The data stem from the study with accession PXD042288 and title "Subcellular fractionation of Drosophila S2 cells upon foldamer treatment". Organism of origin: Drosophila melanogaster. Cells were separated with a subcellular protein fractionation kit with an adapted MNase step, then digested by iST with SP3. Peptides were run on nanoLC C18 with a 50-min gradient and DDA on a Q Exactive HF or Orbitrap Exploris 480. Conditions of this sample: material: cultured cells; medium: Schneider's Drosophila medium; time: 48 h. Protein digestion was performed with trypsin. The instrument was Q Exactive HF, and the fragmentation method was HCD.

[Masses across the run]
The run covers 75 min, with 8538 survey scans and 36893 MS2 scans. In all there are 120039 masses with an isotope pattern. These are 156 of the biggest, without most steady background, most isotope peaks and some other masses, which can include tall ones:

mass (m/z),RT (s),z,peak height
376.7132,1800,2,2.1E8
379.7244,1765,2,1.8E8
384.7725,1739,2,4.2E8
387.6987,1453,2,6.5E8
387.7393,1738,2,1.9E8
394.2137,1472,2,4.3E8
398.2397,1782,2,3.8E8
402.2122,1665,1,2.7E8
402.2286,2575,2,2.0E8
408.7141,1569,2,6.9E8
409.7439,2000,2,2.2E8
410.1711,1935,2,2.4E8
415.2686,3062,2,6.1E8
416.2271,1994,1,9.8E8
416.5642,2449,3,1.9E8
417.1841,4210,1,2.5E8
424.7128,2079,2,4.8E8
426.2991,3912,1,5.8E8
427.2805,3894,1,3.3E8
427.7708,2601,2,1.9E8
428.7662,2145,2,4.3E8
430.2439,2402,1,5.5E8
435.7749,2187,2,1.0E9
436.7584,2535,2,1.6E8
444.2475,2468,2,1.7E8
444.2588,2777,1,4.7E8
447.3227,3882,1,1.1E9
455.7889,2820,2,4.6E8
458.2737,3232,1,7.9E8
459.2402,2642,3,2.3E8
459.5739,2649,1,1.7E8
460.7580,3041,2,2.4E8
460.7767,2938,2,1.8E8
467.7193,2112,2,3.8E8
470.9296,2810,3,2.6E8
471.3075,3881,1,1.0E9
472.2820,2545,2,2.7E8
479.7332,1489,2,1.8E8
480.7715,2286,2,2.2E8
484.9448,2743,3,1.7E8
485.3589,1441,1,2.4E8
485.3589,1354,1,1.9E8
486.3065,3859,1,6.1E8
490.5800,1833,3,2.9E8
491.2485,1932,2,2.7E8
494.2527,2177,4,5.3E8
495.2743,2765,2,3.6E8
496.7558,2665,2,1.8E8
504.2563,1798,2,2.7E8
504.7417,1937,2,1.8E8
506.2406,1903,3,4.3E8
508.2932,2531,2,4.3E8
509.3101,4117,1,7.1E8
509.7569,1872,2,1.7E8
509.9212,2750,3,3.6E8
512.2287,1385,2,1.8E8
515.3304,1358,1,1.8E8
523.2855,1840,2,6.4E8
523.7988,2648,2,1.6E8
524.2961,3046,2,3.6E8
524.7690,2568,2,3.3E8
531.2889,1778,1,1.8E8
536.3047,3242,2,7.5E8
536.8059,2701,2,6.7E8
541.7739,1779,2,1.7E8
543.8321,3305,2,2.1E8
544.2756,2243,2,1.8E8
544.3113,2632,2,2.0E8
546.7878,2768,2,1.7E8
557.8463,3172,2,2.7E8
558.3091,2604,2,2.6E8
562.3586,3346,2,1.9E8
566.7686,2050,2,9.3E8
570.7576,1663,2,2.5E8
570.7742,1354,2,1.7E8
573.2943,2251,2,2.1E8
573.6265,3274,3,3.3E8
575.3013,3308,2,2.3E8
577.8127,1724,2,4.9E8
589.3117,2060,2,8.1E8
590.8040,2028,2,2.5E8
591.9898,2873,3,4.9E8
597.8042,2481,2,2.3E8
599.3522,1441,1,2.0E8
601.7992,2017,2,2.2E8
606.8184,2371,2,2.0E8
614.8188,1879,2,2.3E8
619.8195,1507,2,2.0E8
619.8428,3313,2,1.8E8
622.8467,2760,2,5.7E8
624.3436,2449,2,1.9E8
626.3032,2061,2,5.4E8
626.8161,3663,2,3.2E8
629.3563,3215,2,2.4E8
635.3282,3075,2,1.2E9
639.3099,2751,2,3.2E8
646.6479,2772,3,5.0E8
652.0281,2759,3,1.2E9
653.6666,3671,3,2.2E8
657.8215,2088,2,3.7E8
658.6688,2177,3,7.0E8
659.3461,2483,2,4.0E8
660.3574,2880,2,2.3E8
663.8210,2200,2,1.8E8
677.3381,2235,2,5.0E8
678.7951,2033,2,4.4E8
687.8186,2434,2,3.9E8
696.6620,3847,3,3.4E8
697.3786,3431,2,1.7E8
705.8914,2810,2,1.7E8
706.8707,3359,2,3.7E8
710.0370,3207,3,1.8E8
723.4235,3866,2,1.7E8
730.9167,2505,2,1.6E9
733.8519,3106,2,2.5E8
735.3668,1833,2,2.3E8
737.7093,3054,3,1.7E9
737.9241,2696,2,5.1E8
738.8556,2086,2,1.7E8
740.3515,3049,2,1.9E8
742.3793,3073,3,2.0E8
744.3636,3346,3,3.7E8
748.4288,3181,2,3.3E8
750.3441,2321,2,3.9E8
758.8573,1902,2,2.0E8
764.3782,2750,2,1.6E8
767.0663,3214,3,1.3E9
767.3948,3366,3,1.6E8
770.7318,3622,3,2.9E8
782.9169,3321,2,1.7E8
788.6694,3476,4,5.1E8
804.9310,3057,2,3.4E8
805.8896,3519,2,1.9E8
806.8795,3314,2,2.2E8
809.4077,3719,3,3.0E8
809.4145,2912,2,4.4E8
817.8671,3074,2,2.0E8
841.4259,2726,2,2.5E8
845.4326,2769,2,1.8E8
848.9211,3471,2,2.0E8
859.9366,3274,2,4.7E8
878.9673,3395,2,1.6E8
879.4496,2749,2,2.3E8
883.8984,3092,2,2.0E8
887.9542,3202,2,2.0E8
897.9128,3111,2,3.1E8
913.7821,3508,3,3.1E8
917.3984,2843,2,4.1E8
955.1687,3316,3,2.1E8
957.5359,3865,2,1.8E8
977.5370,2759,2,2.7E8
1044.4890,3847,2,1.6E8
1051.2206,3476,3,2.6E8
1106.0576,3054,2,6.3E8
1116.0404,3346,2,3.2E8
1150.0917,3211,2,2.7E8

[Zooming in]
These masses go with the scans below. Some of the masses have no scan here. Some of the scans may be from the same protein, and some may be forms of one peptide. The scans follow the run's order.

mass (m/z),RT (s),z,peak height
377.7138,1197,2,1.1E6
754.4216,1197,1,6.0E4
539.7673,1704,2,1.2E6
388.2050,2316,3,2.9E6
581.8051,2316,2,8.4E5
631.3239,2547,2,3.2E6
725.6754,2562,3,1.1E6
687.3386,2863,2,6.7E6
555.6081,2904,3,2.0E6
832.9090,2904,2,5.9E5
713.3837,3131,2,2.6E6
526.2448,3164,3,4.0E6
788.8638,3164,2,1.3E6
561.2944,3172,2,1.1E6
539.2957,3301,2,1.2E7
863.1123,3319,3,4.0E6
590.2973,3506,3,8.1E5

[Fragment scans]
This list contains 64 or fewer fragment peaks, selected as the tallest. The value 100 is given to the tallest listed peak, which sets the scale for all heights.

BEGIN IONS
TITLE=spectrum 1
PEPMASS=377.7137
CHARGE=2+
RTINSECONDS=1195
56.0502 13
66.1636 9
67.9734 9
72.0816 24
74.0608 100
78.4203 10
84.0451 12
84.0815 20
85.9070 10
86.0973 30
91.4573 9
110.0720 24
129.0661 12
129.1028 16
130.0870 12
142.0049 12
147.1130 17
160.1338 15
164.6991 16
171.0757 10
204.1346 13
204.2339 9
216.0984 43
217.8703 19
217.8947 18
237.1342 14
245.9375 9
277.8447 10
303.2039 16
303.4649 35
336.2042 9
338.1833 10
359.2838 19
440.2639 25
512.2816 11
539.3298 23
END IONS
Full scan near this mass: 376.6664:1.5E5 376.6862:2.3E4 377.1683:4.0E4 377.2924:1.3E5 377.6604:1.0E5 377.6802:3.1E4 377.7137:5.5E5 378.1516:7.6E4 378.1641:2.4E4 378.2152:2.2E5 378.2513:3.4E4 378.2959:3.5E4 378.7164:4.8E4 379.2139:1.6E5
Fragment assignments: 147.1130 y1, 204.1346 y2, 303.2039 y3, 440.2639 y4, 539.3298 y5, 216.0984 b2, 129.1028 y1-H2O, 130.0870 y1-NH3, 74.0608 a1, 237.1342 int. VH, 336.2042 int. VHV, 72.0816 immonium V, 84.0815 immonium K-NH3, 110.0720 immonium H
Sequences that fit: {"TNVHVGK": "99%"}
Protein: Glutamate synthase [NADH] (Glts, M9NFH8)

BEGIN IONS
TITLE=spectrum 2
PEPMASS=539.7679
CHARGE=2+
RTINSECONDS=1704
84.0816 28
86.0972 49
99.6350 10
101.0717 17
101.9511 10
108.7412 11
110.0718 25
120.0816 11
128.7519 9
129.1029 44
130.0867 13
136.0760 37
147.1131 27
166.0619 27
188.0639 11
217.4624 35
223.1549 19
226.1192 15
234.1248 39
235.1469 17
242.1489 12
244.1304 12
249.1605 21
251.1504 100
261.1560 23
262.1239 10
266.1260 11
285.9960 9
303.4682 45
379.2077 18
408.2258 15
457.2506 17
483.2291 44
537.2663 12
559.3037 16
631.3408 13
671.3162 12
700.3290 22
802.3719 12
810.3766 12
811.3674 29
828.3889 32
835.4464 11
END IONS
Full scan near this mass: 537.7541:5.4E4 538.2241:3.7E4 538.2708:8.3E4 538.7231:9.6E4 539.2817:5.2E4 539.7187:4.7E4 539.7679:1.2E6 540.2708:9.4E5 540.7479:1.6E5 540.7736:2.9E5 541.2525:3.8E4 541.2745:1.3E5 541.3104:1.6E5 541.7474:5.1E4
Fragment assignments: 147.1131 y1, 261.1560 y2, 408.2258 y3, 537.2663 y4, 700.3290 y5, 828.3889 y6, 483.2291 y7++, 251.1504 b2, 379.2077 b3, 671.3162 b5, 129.1029 y1-H2O, 130.0867 y1-NH3, 244.1304 y2-NH3, 810.3766 y6-H2O, 811.3674 y6-NH3, 223.1549 a2, 266.1260 int. HQ, 84.0816 immonium K-NH3, 86.0972 immonium L/I, 101.0717 immonium Q, 110.0718 immonium H, 120.0816 immonium F, 136.0760 immonium Y
Sequences that fit: {"LHQYEFNK": "99%"}
Protein: Protein sarah (sra, Q9XZL8)

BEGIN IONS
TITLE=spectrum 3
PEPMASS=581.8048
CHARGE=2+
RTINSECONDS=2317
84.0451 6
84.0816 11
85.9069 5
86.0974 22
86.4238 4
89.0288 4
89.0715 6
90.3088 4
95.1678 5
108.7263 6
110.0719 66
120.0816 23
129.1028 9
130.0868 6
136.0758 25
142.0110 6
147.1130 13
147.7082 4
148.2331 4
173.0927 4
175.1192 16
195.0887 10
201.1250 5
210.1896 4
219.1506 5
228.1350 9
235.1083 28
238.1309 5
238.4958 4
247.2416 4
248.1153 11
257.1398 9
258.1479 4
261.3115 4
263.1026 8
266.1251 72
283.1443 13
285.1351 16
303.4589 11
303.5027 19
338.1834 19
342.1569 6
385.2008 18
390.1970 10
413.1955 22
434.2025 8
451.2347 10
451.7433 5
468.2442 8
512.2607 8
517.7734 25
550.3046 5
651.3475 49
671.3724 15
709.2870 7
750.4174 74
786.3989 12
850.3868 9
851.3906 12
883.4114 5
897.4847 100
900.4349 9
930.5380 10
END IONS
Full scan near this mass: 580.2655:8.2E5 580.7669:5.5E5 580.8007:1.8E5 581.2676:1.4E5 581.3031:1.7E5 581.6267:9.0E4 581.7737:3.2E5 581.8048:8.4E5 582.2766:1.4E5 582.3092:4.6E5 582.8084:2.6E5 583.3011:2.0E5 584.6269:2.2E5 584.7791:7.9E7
Fragment assignments: 175.1192 y1, 451.2347 y3, 550.3046 y4, 651.3475 y5, 750.4174 y6, 897.4847 y7, 517.7734 y8++, 266.1251 b3, 413.1955 b4, 512.2607 b5, 434.2025 y3-NH3, 248.1153 b3-H2O, 238.1309 a3, 385.2008 a4, 195.0887 int. GH, 201.1250 int. VT, 257.1398 int. HF-CO, 285.1351 int. HF, 342.1569 int. GHF, 84.0451 immonium E-H2O, 110.0719 immonium H, 120.0816 immonium F
Sequences that fit: {"AGHFVTVFER": "99%"}
Protein: Glutamate synthase [NADH] (Glts, M9NFH8)

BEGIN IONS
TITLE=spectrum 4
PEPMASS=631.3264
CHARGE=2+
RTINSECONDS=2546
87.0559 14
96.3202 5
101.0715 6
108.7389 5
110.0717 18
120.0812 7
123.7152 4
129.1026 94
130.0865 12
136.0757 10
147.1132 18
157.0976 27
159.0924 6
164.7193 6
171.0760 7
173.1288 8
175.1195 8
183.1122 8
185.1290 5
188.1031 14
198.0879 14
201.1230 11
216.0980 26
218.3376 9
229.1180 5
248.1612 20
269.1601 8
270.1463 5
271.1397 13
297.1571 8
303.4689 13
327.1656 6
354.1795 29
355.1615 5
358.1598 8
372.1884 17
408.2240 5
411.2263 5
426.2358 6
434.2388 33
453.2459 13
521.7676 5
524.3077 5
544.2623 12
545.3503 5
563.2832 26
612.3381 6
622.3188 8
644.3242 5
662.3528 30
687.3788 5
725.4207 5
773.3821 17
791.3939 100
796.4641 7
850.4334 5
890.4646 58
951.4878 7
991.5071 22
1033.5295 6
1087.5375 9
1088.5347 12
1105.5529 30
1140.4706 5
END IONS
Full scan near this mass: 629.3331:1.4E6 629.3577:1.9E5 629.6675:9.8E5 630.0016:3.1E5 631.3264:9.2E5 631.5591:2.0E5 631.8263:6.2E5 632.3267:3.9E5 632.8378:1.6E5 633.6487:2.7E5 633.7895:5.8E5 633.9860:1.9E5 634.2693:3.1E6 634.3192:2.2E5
Fragment assignments: 147.1132 y1, 248.1612 y2, 434.2388 y3, 563.2832 y4, 662.3528 y5, 791.3939 y6, 890.4646 y7, 991.5071 y8, 1105.5529 y9, 157.0976 b2, 271.1397 b3, 372.1884 b4, 130.0865 y1-NH3, 773.3821 y6-H2O, 1087.5375 y9-H2O, 1088.5347 y9-NH3, 354.1795 b4-H2O, 355.1615 b4-NH3, 453.2459 b5-H2O, 129.1026 a2, 622.3188 p-H2O++, 173.1288 int. TV-CO, 183.1122 int. TV-H2O, 188.1031 int. NT-CO, 198.0879 int. NT-H2O, 201.1230 int. TV, 216.0980 int. NT, 229.1180 int. VE, 358.1598 int. EVE, 87.0559 immonium N, 159.0924 immonium W
Sequences that fit: {"GVNTVEVEWTK": "99%"}
Protein: Glutamate synthase [NADH] (Glts, M9NFH8)

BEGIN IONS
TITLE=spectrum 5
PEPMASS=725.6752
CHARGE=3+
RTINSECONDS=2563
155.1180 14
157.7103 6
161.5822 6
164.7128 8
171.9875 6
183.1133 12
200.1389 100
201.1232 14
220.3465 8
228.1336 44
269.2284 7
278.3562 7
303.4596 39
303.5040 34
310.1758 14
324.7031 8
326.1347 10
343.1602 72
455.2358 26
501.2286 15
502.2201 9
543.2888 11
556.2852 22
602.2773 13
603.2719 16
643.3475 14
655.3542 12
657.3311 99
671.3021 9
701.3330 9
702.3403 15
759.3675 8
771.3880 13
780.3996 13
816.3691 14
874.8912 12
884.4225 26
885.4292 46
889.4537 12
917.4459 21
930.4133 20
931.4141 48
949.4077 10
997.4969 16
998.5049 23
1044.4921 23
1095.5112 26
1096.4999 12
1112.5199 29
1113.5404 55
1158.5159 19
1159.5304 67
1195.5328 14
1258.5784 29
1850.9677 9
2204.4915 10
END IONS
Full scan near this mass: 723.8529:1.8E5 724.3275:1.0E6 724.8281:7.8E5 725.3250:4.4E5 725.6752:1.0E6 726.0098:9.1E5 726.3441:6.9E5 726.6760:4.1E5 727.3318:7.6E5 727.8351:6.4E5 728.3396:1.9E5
Fragment assignments: 310.1758 y2, 643.3475 y5, 780.3996 y6, 1095.5112 y9, 1258.5784 y10, 602.2773 y15+++, 543.2888 b5, 657.3311 b6, 917.4459 b8, 1195.5328 b10, 874.8912 b15-H2O++, 889.4537 a8
Sequences that fit: {"VRDATNPYYDEAHSFVYK": "90%"}
Protein: Glutathione S transferase T1 (GstT1, Q7K0B6)

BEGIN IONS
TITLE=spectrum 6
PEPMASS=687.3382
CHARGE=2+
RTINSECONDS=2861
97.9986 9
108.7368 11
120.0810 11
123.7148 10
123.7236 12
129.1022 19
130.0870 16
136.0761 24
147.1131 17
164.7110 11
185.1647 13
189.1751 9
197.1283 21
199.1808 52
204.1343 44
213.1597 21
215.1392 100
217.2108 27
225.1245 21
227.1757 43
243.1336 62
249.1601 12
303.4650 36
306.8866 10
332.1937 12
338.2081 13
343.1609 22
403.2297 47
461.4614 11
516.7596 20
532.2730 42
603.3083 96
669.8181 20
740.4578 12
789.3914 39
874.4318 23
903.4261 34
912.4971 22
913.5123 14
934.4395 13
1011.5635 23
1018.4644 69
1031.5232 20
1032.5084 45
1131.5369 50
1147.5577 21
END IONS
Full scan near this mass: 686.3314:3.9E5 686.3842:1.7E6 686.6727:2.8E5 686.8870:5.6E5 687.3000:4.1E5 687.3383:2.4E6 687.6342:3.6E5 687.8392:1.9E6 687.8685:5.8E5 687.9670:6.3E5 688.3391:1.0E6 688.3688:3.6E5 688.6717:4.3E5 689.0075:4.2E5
Fragment assignments: 147.1131 y1, 204.1343 y2, 332.1937 y3, 403.2297 y4, 532.2730 y5, 603.3083 y6, 789.3914 y7, 903.4261 y8, 1018.4644 y9, 1131.5369 y10, 243.1336 b2, 129.1022 y1-H2O, 130.0870 y1-NH3, 225.1245 b2-H2O, 338.2081 b3-H2O, 215.1392 a2, 199.1808 int. LL-CO, 227.1757 int. LL, 343.1609 int. LDN
Sequences that fit: {"ELLDNWAEAQGK": "99%"}
Protein: Glutamate synthase [NADH] (Glts, M9NFH8)

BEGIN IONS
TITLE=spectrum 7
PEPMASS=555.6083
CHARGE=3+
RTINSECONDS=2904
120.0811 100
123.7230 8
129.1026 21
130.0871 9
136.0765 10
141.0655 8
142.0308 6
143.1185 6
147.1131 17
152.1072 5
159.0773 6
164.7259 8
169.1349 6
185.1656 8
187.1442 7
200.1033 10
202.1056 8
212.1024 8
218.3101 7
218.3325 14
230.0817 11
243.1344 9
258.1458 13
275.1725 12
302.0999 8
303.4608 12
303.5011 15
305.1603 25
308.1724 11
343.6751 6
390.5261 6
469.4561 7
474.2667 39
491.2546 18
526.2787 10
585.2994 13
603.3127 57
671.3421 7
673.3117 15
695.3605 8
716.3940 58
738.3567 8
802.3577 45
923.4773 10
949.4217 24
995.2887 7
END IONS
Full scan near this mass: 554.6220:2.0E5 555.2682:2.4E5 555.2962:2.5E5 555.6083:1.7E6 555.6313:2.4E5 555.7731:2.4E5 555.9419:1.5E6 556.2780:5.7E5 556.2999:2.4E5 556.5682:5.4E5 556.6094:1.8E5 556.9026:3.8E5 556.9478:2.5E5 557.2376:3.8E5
Fragment assignments: 147.1131 y1, 275.1725 y2, 474.2667 y4, 603.3127 y5, 716.3940 y6, 308.1724 b3, 526.2787 b5, 673.3117 b6, 802.3577 b7, 949.4217 b8, 129.1026 y1-H2O, 130.0871 y1-NH3, 258.1458 y2-NH3, 585.2994 y5-H2O, 738.3567 b7-CH4SO, 143.1185 a2, 200.1033 int. AQ, 243.1344 int. LE, 120.0811 immonium F
Sequences that fit: {"GIHFAM[Oxidation]EFLEAQQK": "99%"}
Protein: Glutamate synthase [NADH] (Glts, M9NFH8)

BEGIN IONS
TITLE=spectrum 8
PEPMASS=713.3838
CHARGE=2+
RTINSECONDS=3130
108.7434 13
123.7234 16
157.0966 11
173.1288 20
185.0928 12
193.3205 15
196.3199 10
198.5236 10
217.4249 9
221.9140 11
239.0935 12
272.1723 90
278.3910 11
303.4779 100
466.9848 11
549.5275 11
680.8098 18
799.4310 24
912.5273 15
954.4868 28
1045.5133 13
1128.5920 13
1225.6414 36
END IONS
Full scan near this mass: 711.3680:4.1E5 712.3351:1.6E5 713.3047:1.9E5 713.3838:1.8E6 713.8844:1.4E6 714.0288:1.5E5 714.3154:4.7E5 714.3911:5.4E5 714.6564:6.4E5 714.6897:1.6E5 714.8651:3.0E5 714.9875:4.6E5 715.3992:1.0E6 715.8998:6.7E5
Fragment assignments: 272.1723 y2, 799.4310 y7, 912.5273 y8, 1128.5920 y10, 1225.6414 y11, 173.1288 a2
Sequences that fit: {"TVPSELGLELDPR": "90%"}
Protein: Glutamate synthase [NADH] (Glts, M9NFH8)

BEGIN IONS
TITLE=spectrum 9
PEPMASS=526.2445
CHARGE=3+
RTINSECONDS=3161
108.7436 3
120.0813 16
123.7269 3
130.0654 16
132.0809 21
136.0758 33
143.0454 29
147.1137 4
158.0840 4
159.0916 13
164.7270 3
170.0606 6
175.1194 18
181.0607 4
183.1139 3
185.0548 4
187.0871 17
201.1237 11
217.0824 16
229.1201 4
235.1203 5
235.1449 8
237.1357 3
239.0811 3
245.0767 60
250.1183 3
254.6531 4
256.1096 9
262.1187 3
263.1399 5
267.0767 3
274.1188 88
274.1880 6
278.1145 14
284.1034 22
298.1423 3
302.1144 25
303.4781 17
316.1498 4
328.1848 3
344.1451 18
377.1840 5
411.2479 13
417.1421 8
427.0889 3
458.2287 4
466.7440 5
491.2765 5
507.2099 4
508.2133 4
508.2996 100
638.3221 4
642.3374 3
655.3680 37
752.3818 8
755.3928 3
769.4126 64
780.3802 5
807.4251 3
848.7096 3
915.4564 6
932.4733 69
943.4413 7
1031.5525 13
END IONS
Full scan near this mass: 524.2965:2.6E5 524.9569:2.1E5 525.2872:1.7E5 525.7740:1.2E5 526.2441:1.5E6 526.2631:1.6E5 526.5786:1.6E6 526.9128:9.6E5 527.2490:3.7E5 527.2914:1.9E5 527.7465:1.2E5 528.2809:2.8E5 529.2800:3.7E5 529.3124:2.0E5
Fragment assignments: 175.1194 y1, 274.1880 y2, 411.2479 y3, 508.2996 y4, 254.6531 y4++, 655.3680 y5, 328.1848 y5++, 769.4126 y6, 932.4733 y7, 466.7440 y7++, 1031.5525 y8, 302.1144 b2, 417.1421 b3, 491.2765 y4-NH3, 752.3818 y6-NH3, 915.4564 y7-NH3, 458.2287 y7-NH3++, 284.1034 b2-H2O, 274.1188 a2, 201.1237 int. EV-CO, 217.0824 int. DE-CO, 229.1201 int. EV, 235.1203 int. PH, 235.1449 int. VY-CO, 237.1357 int. HV, 245.0767 int. DE, 250.1183 int. YN-CO, 262.1187 int. NF, 263.1399 int. VY, 278.1145 int. YN, 344.1451 int. DEV, 377.1840 int. VYN, 507.2099 int. DEVY, 120.0813 immonium F, 136.0758 immonium Y, 159.0916 immonium W
Sequences that fit: {"DWDEVYNFPHVR": "99%"}
Protein: Glutamate synthase [NADH] (Glts, M9NFH8)

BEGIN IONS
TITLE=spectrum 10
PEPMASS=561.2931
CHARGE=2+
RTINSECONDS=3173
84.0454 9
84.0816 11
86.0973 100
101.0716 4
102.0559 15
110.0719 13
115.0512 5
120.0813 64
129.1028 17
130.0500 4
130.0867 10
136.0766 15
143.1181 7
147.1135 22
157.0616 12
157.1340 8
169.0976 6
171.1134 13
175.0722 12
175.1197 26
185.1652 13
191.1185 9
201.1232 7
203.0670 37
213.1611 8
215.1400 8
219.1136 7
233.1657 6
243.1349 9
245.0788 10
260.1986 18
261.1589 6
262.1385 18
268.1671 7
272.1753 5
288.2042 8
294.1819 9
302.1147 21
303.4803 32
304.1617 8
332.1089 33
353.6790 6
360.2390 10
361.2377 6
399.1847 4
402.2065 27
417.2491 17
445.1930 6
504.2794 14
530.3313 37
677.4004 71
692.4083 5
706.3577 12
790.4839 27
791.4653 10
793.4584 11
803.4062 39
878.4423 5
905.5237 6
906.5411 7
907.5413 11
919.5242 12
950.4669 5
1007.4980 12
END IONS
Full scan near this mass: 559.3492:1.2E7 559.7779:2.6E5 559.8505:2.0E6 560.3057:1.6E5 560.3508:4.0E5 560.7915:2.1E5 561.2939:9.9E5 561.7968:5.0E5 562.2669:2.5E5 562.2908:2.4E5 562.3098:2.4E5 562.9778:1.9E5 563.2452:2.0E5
Fragment assignments: 175.1197 y1, 304.1617 y2, 417.2491 y3, 530.3313 y4, 677.4004 y5, 790.4839 y6, 919.5242 y7, 203.0670 b2, 332.1089 b3, 445.1930 b4, 175.0722 a2, 215.1400 int. EL-CO, 233.1657 int. LF-CO, 243.1349 int. EL, 245.0788 int. DE, 261.1589 int. LF, 84.0454 immonium E-H2O, 86.0973 immonium L/I, 102.0559 immonium E, 120.0813 immonium F
Sequences that fit: {"SDELFLIER": "90%"}
Protein: Autophagy-related 18a, isoform E (Atg18a, M9PER1)

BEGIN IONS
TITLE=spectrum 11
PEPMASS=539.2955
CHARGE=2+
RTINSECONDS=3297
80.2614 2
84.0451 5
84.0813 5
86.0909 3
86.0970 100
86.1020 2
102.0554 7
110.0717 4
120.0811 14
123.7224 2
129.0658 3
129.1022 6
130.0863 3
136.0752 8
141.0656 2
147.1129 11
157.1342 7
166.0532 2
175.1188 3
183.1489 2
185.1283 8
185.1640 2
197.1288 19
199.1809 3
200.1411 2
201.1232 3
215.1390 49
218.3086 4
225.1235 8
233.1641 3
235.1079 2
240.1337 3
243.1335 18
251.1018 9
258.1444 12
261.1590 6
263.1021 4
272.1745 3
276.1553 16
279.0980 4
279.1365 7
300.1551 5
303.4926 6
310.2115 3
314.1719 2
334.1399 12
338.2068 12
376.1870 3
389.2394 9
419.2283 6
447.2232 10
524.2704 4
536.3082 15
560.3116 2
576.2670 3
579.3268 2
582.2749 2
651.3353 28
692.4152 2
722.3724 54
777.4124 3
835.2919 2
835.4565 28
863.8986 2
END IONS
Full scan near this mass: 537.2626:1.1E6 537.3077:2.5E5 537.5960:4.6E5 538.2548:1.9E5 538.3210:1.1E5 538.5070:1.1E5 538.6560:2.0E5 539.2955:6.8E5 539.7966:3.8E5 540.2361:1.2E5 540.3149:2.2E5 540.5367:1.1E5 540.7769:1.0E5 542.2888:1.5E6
Fragment assignments: 147.1129 y1, 276.1553 y2, 389.2394 y3, 536.3082 y4, 651.3353 y5, 722.3724 y6, 835.4565 y7, 243.1335 b2, 129.1022 y1-H2O, 130.0863 y1-NH3, 258.1444 y2-H2O, 225.1235 b2-H2O, 338.2068 b3-H2O, 524.2704 b5-H2O, 102.0554 a1, 215.1390 a2, 157.1342 int. LA-CO, 185.1283 int. LA, 233.1641 int. FI-CO, 235.1079 int. DF-CO, 261.1590 int. FI, 263.1021 int. DF, 300.1551 int. LAD, 334.1399 int. ADF, 376.1870 int. DFI, 447.2232 int. LADF, 84.0451 immonium E-H2O, 84.0813 immonium K-NH3, 86.0970 immonium L/I, 120.0811 immonium F
Sequences that fit: {"ELLADFIEK": "99%"}
Protein: Glutamate synthase [NADH] (Glts, M9NFH8)

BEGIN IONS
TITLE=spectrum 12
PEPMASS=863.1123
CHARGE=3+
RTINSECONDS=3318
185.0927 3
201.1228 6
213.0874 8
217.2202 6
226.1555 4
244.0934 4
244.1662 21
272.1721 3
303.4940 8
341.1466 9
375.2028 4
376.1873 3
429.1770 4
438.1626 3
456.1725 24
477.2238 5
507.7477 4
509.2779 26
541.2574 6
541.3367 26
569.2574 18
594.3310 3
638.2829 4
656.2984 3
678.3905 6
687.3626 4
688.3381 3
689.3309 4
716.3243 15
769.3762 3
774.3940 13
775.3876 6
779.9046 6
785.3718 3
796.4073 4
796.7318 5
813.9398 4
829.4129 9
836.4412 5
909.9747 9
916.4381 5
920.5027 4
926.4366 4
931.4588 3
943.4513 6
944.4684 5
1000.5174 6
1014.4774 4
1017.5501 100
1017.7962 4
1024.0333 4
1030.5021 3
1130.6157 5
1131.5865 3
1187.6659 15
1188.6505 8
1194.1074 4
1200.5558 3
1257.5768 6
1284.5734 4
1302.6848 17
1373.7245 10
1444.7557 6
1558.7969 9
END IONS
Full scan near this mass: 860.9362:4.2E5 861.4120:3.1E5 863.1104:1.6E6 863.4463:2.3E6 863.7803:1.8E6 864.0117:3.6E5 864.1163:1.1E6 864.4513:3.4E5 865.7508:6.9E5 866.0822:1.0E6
Fragment assignments: 244.1662 y2, 541.3367 y5, 678.3905 y6, 920.5027 y8, 1017.5501 y9, 509.2779 y9++, 1130.6157 y10, 1187.6659 y11, 594.3310 y11++, 1302.6848 y12, 1373.7245 y13, 687.3626 y13++, 1444.7557 y14, 1558.7969 y15, 779.9046 y15++, 836.4412 y16++, 909.9747 y17++, 1024.0333 y19++, 1194.1074 y22++, 796.4073 y22+++, 201.1228 b2, 541.2574 b5, 656.2984 b6, 769.3762 b7, 916.4381 b8, 226.1555 y2-H2O, 1000.5174 y9-NH3, 638.2829 b6-H2O, 185.0927 int. SP, 213.0874 int. PD, 244.0934 int. DQ, 341.1466 int. PDQ, 375.2028 int. FIN, 376.1873 int. DIF, 456.1725 int. PDQD, 477.2238 int. PNQH, 569.2574 int. PDQDI, 716.3243 int. PDQDIF
Sequences that fit: {"LSPDQDIFINAADGLPNQHPSLPK": "99%"}
Protein: Protein sarah (sra, Q9XZL8)

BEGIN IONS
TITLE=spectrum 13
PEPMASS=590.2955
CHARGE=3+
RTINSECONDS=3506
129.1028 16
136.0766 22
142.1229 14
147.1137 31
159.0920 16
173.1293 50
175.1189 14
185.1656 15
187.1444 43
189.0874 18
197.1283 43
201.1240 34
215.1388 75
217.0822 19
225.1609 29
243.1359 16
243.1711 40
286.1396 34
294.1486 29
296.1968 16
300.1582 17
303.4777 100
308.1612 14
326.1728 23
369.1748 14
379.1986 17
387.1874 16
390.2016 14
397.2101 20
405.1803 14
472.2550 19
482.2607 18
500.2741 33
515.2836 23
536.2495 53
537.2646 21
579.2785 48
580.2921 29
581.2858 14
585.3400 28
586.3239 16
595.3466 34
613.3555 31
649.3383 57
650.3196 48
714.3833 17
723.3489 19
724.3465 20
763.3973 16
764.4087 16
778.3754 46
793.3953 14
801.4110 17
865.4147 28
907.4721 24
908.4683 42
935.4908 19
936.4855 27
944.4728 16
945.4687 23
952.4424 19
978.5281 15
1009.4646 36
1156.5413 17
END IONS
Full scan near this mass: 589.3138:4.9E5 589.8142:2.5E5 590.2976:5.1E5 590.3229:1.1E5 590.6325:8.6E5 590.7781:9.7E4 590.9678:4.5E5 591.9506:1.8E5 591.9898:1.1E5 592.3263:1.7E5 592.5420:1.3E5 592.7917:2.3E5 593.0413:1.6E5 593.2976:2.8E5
Fragment assignments: 147.1137 y1, 294.1486 y2, 536.2495 y4, 649.3383 y5, 778.3754 y6, 865.4147 y7, 952.4424 y8, 1009.4646 y9, 1156.5413 y10, 215.1388 b2, 500.2741 b5, 613.3555 b6, 129.1028 y1-H2O, 405.1803 y3-NH3, 472.2550 y4-CH4SO, 585.3400 y5-CH4SO, 714.3833 y6-CH4SO, 801.4110 y7-CH4SO, 945.4687 y9-CH4SO, 197.1283 b2-H2O, 296.1968 b3-H2O, 482.2607 b5-H2O, 595.3466 b6-H2O, 187.1444 a2, 286.1396 int. VAD, 300.1582 int. ADI, 387.1874 int. TVAD
Sequences that fit: {"LTVADIFGSSEINQM[Oxidation]K": "99%"}
Protein: Glutathione S transferase T1 (GstT1, Q7K0B6)

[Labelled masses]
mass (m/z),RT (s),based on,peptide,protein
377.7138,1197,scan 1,TNVHVGK,Glts
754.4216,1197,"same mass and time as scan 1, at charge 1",TNVHVGK,Glts
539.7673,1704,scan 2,LHQYEFNK,sra
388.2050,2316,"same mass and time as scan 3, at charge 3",AGHFVTVFER,Glts
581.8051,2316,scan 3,AGHFVTVFER,Glts
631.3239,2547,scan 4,GVNTVEVEWTK,Glts
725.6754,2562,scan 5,VRDATNPYYDEAHSFVYK,GstT1
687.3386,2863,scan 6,ELLDNWAEAQGK,Glts
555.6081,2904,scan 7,GIHFAM[Oxidation]EFLEAQQK,Glts
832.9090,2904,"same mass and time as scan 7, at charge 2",GIHFAM[Oxidation]EFLEAQQK,Glts
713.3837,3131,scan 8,TVPSELGLELDPR,Glts
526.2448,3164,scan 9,DWDEVYNFPHVR,Glts
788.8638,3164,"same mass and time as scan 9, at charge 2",DWDEVYNFPHVR,Glts
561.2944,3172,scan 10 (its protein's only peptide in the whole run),SDELFLIER,Atg18a (rests on one peptide)
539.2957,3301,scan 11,ELLADFIEK,Glts
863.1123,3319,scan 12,LSPDQDIFINAADGLPNQHPSLPK,sra
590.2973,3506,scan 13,LTVADIFGSSEINQM[Oxidation]K,GstT1

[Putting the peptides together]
- Scans 1, 3, 4, 6, 7, 8, 9 and 11: 8 peptides of Glutamate synthase [NADH] (Glts, M9NFH8). These scans cover residues 1532-1540, 1548-1559, 1646-1657, 1789-1798, 1836-1842, 1877-1890, 1993-2003 and 2038-2050 of its 2115 residues.
- Scans 2 and 12: 2 peptides of Protein sarah (sra, Q9XZL8). These scans cover residues 71-94 and 176-183 of its 292 residues.
- Scans 5 and 13: 2 peptides of Glutathione S transferase T1 (GstT1, Q7K0B6). These scans cover residues 165-180 and 201-218 of its 228 residues.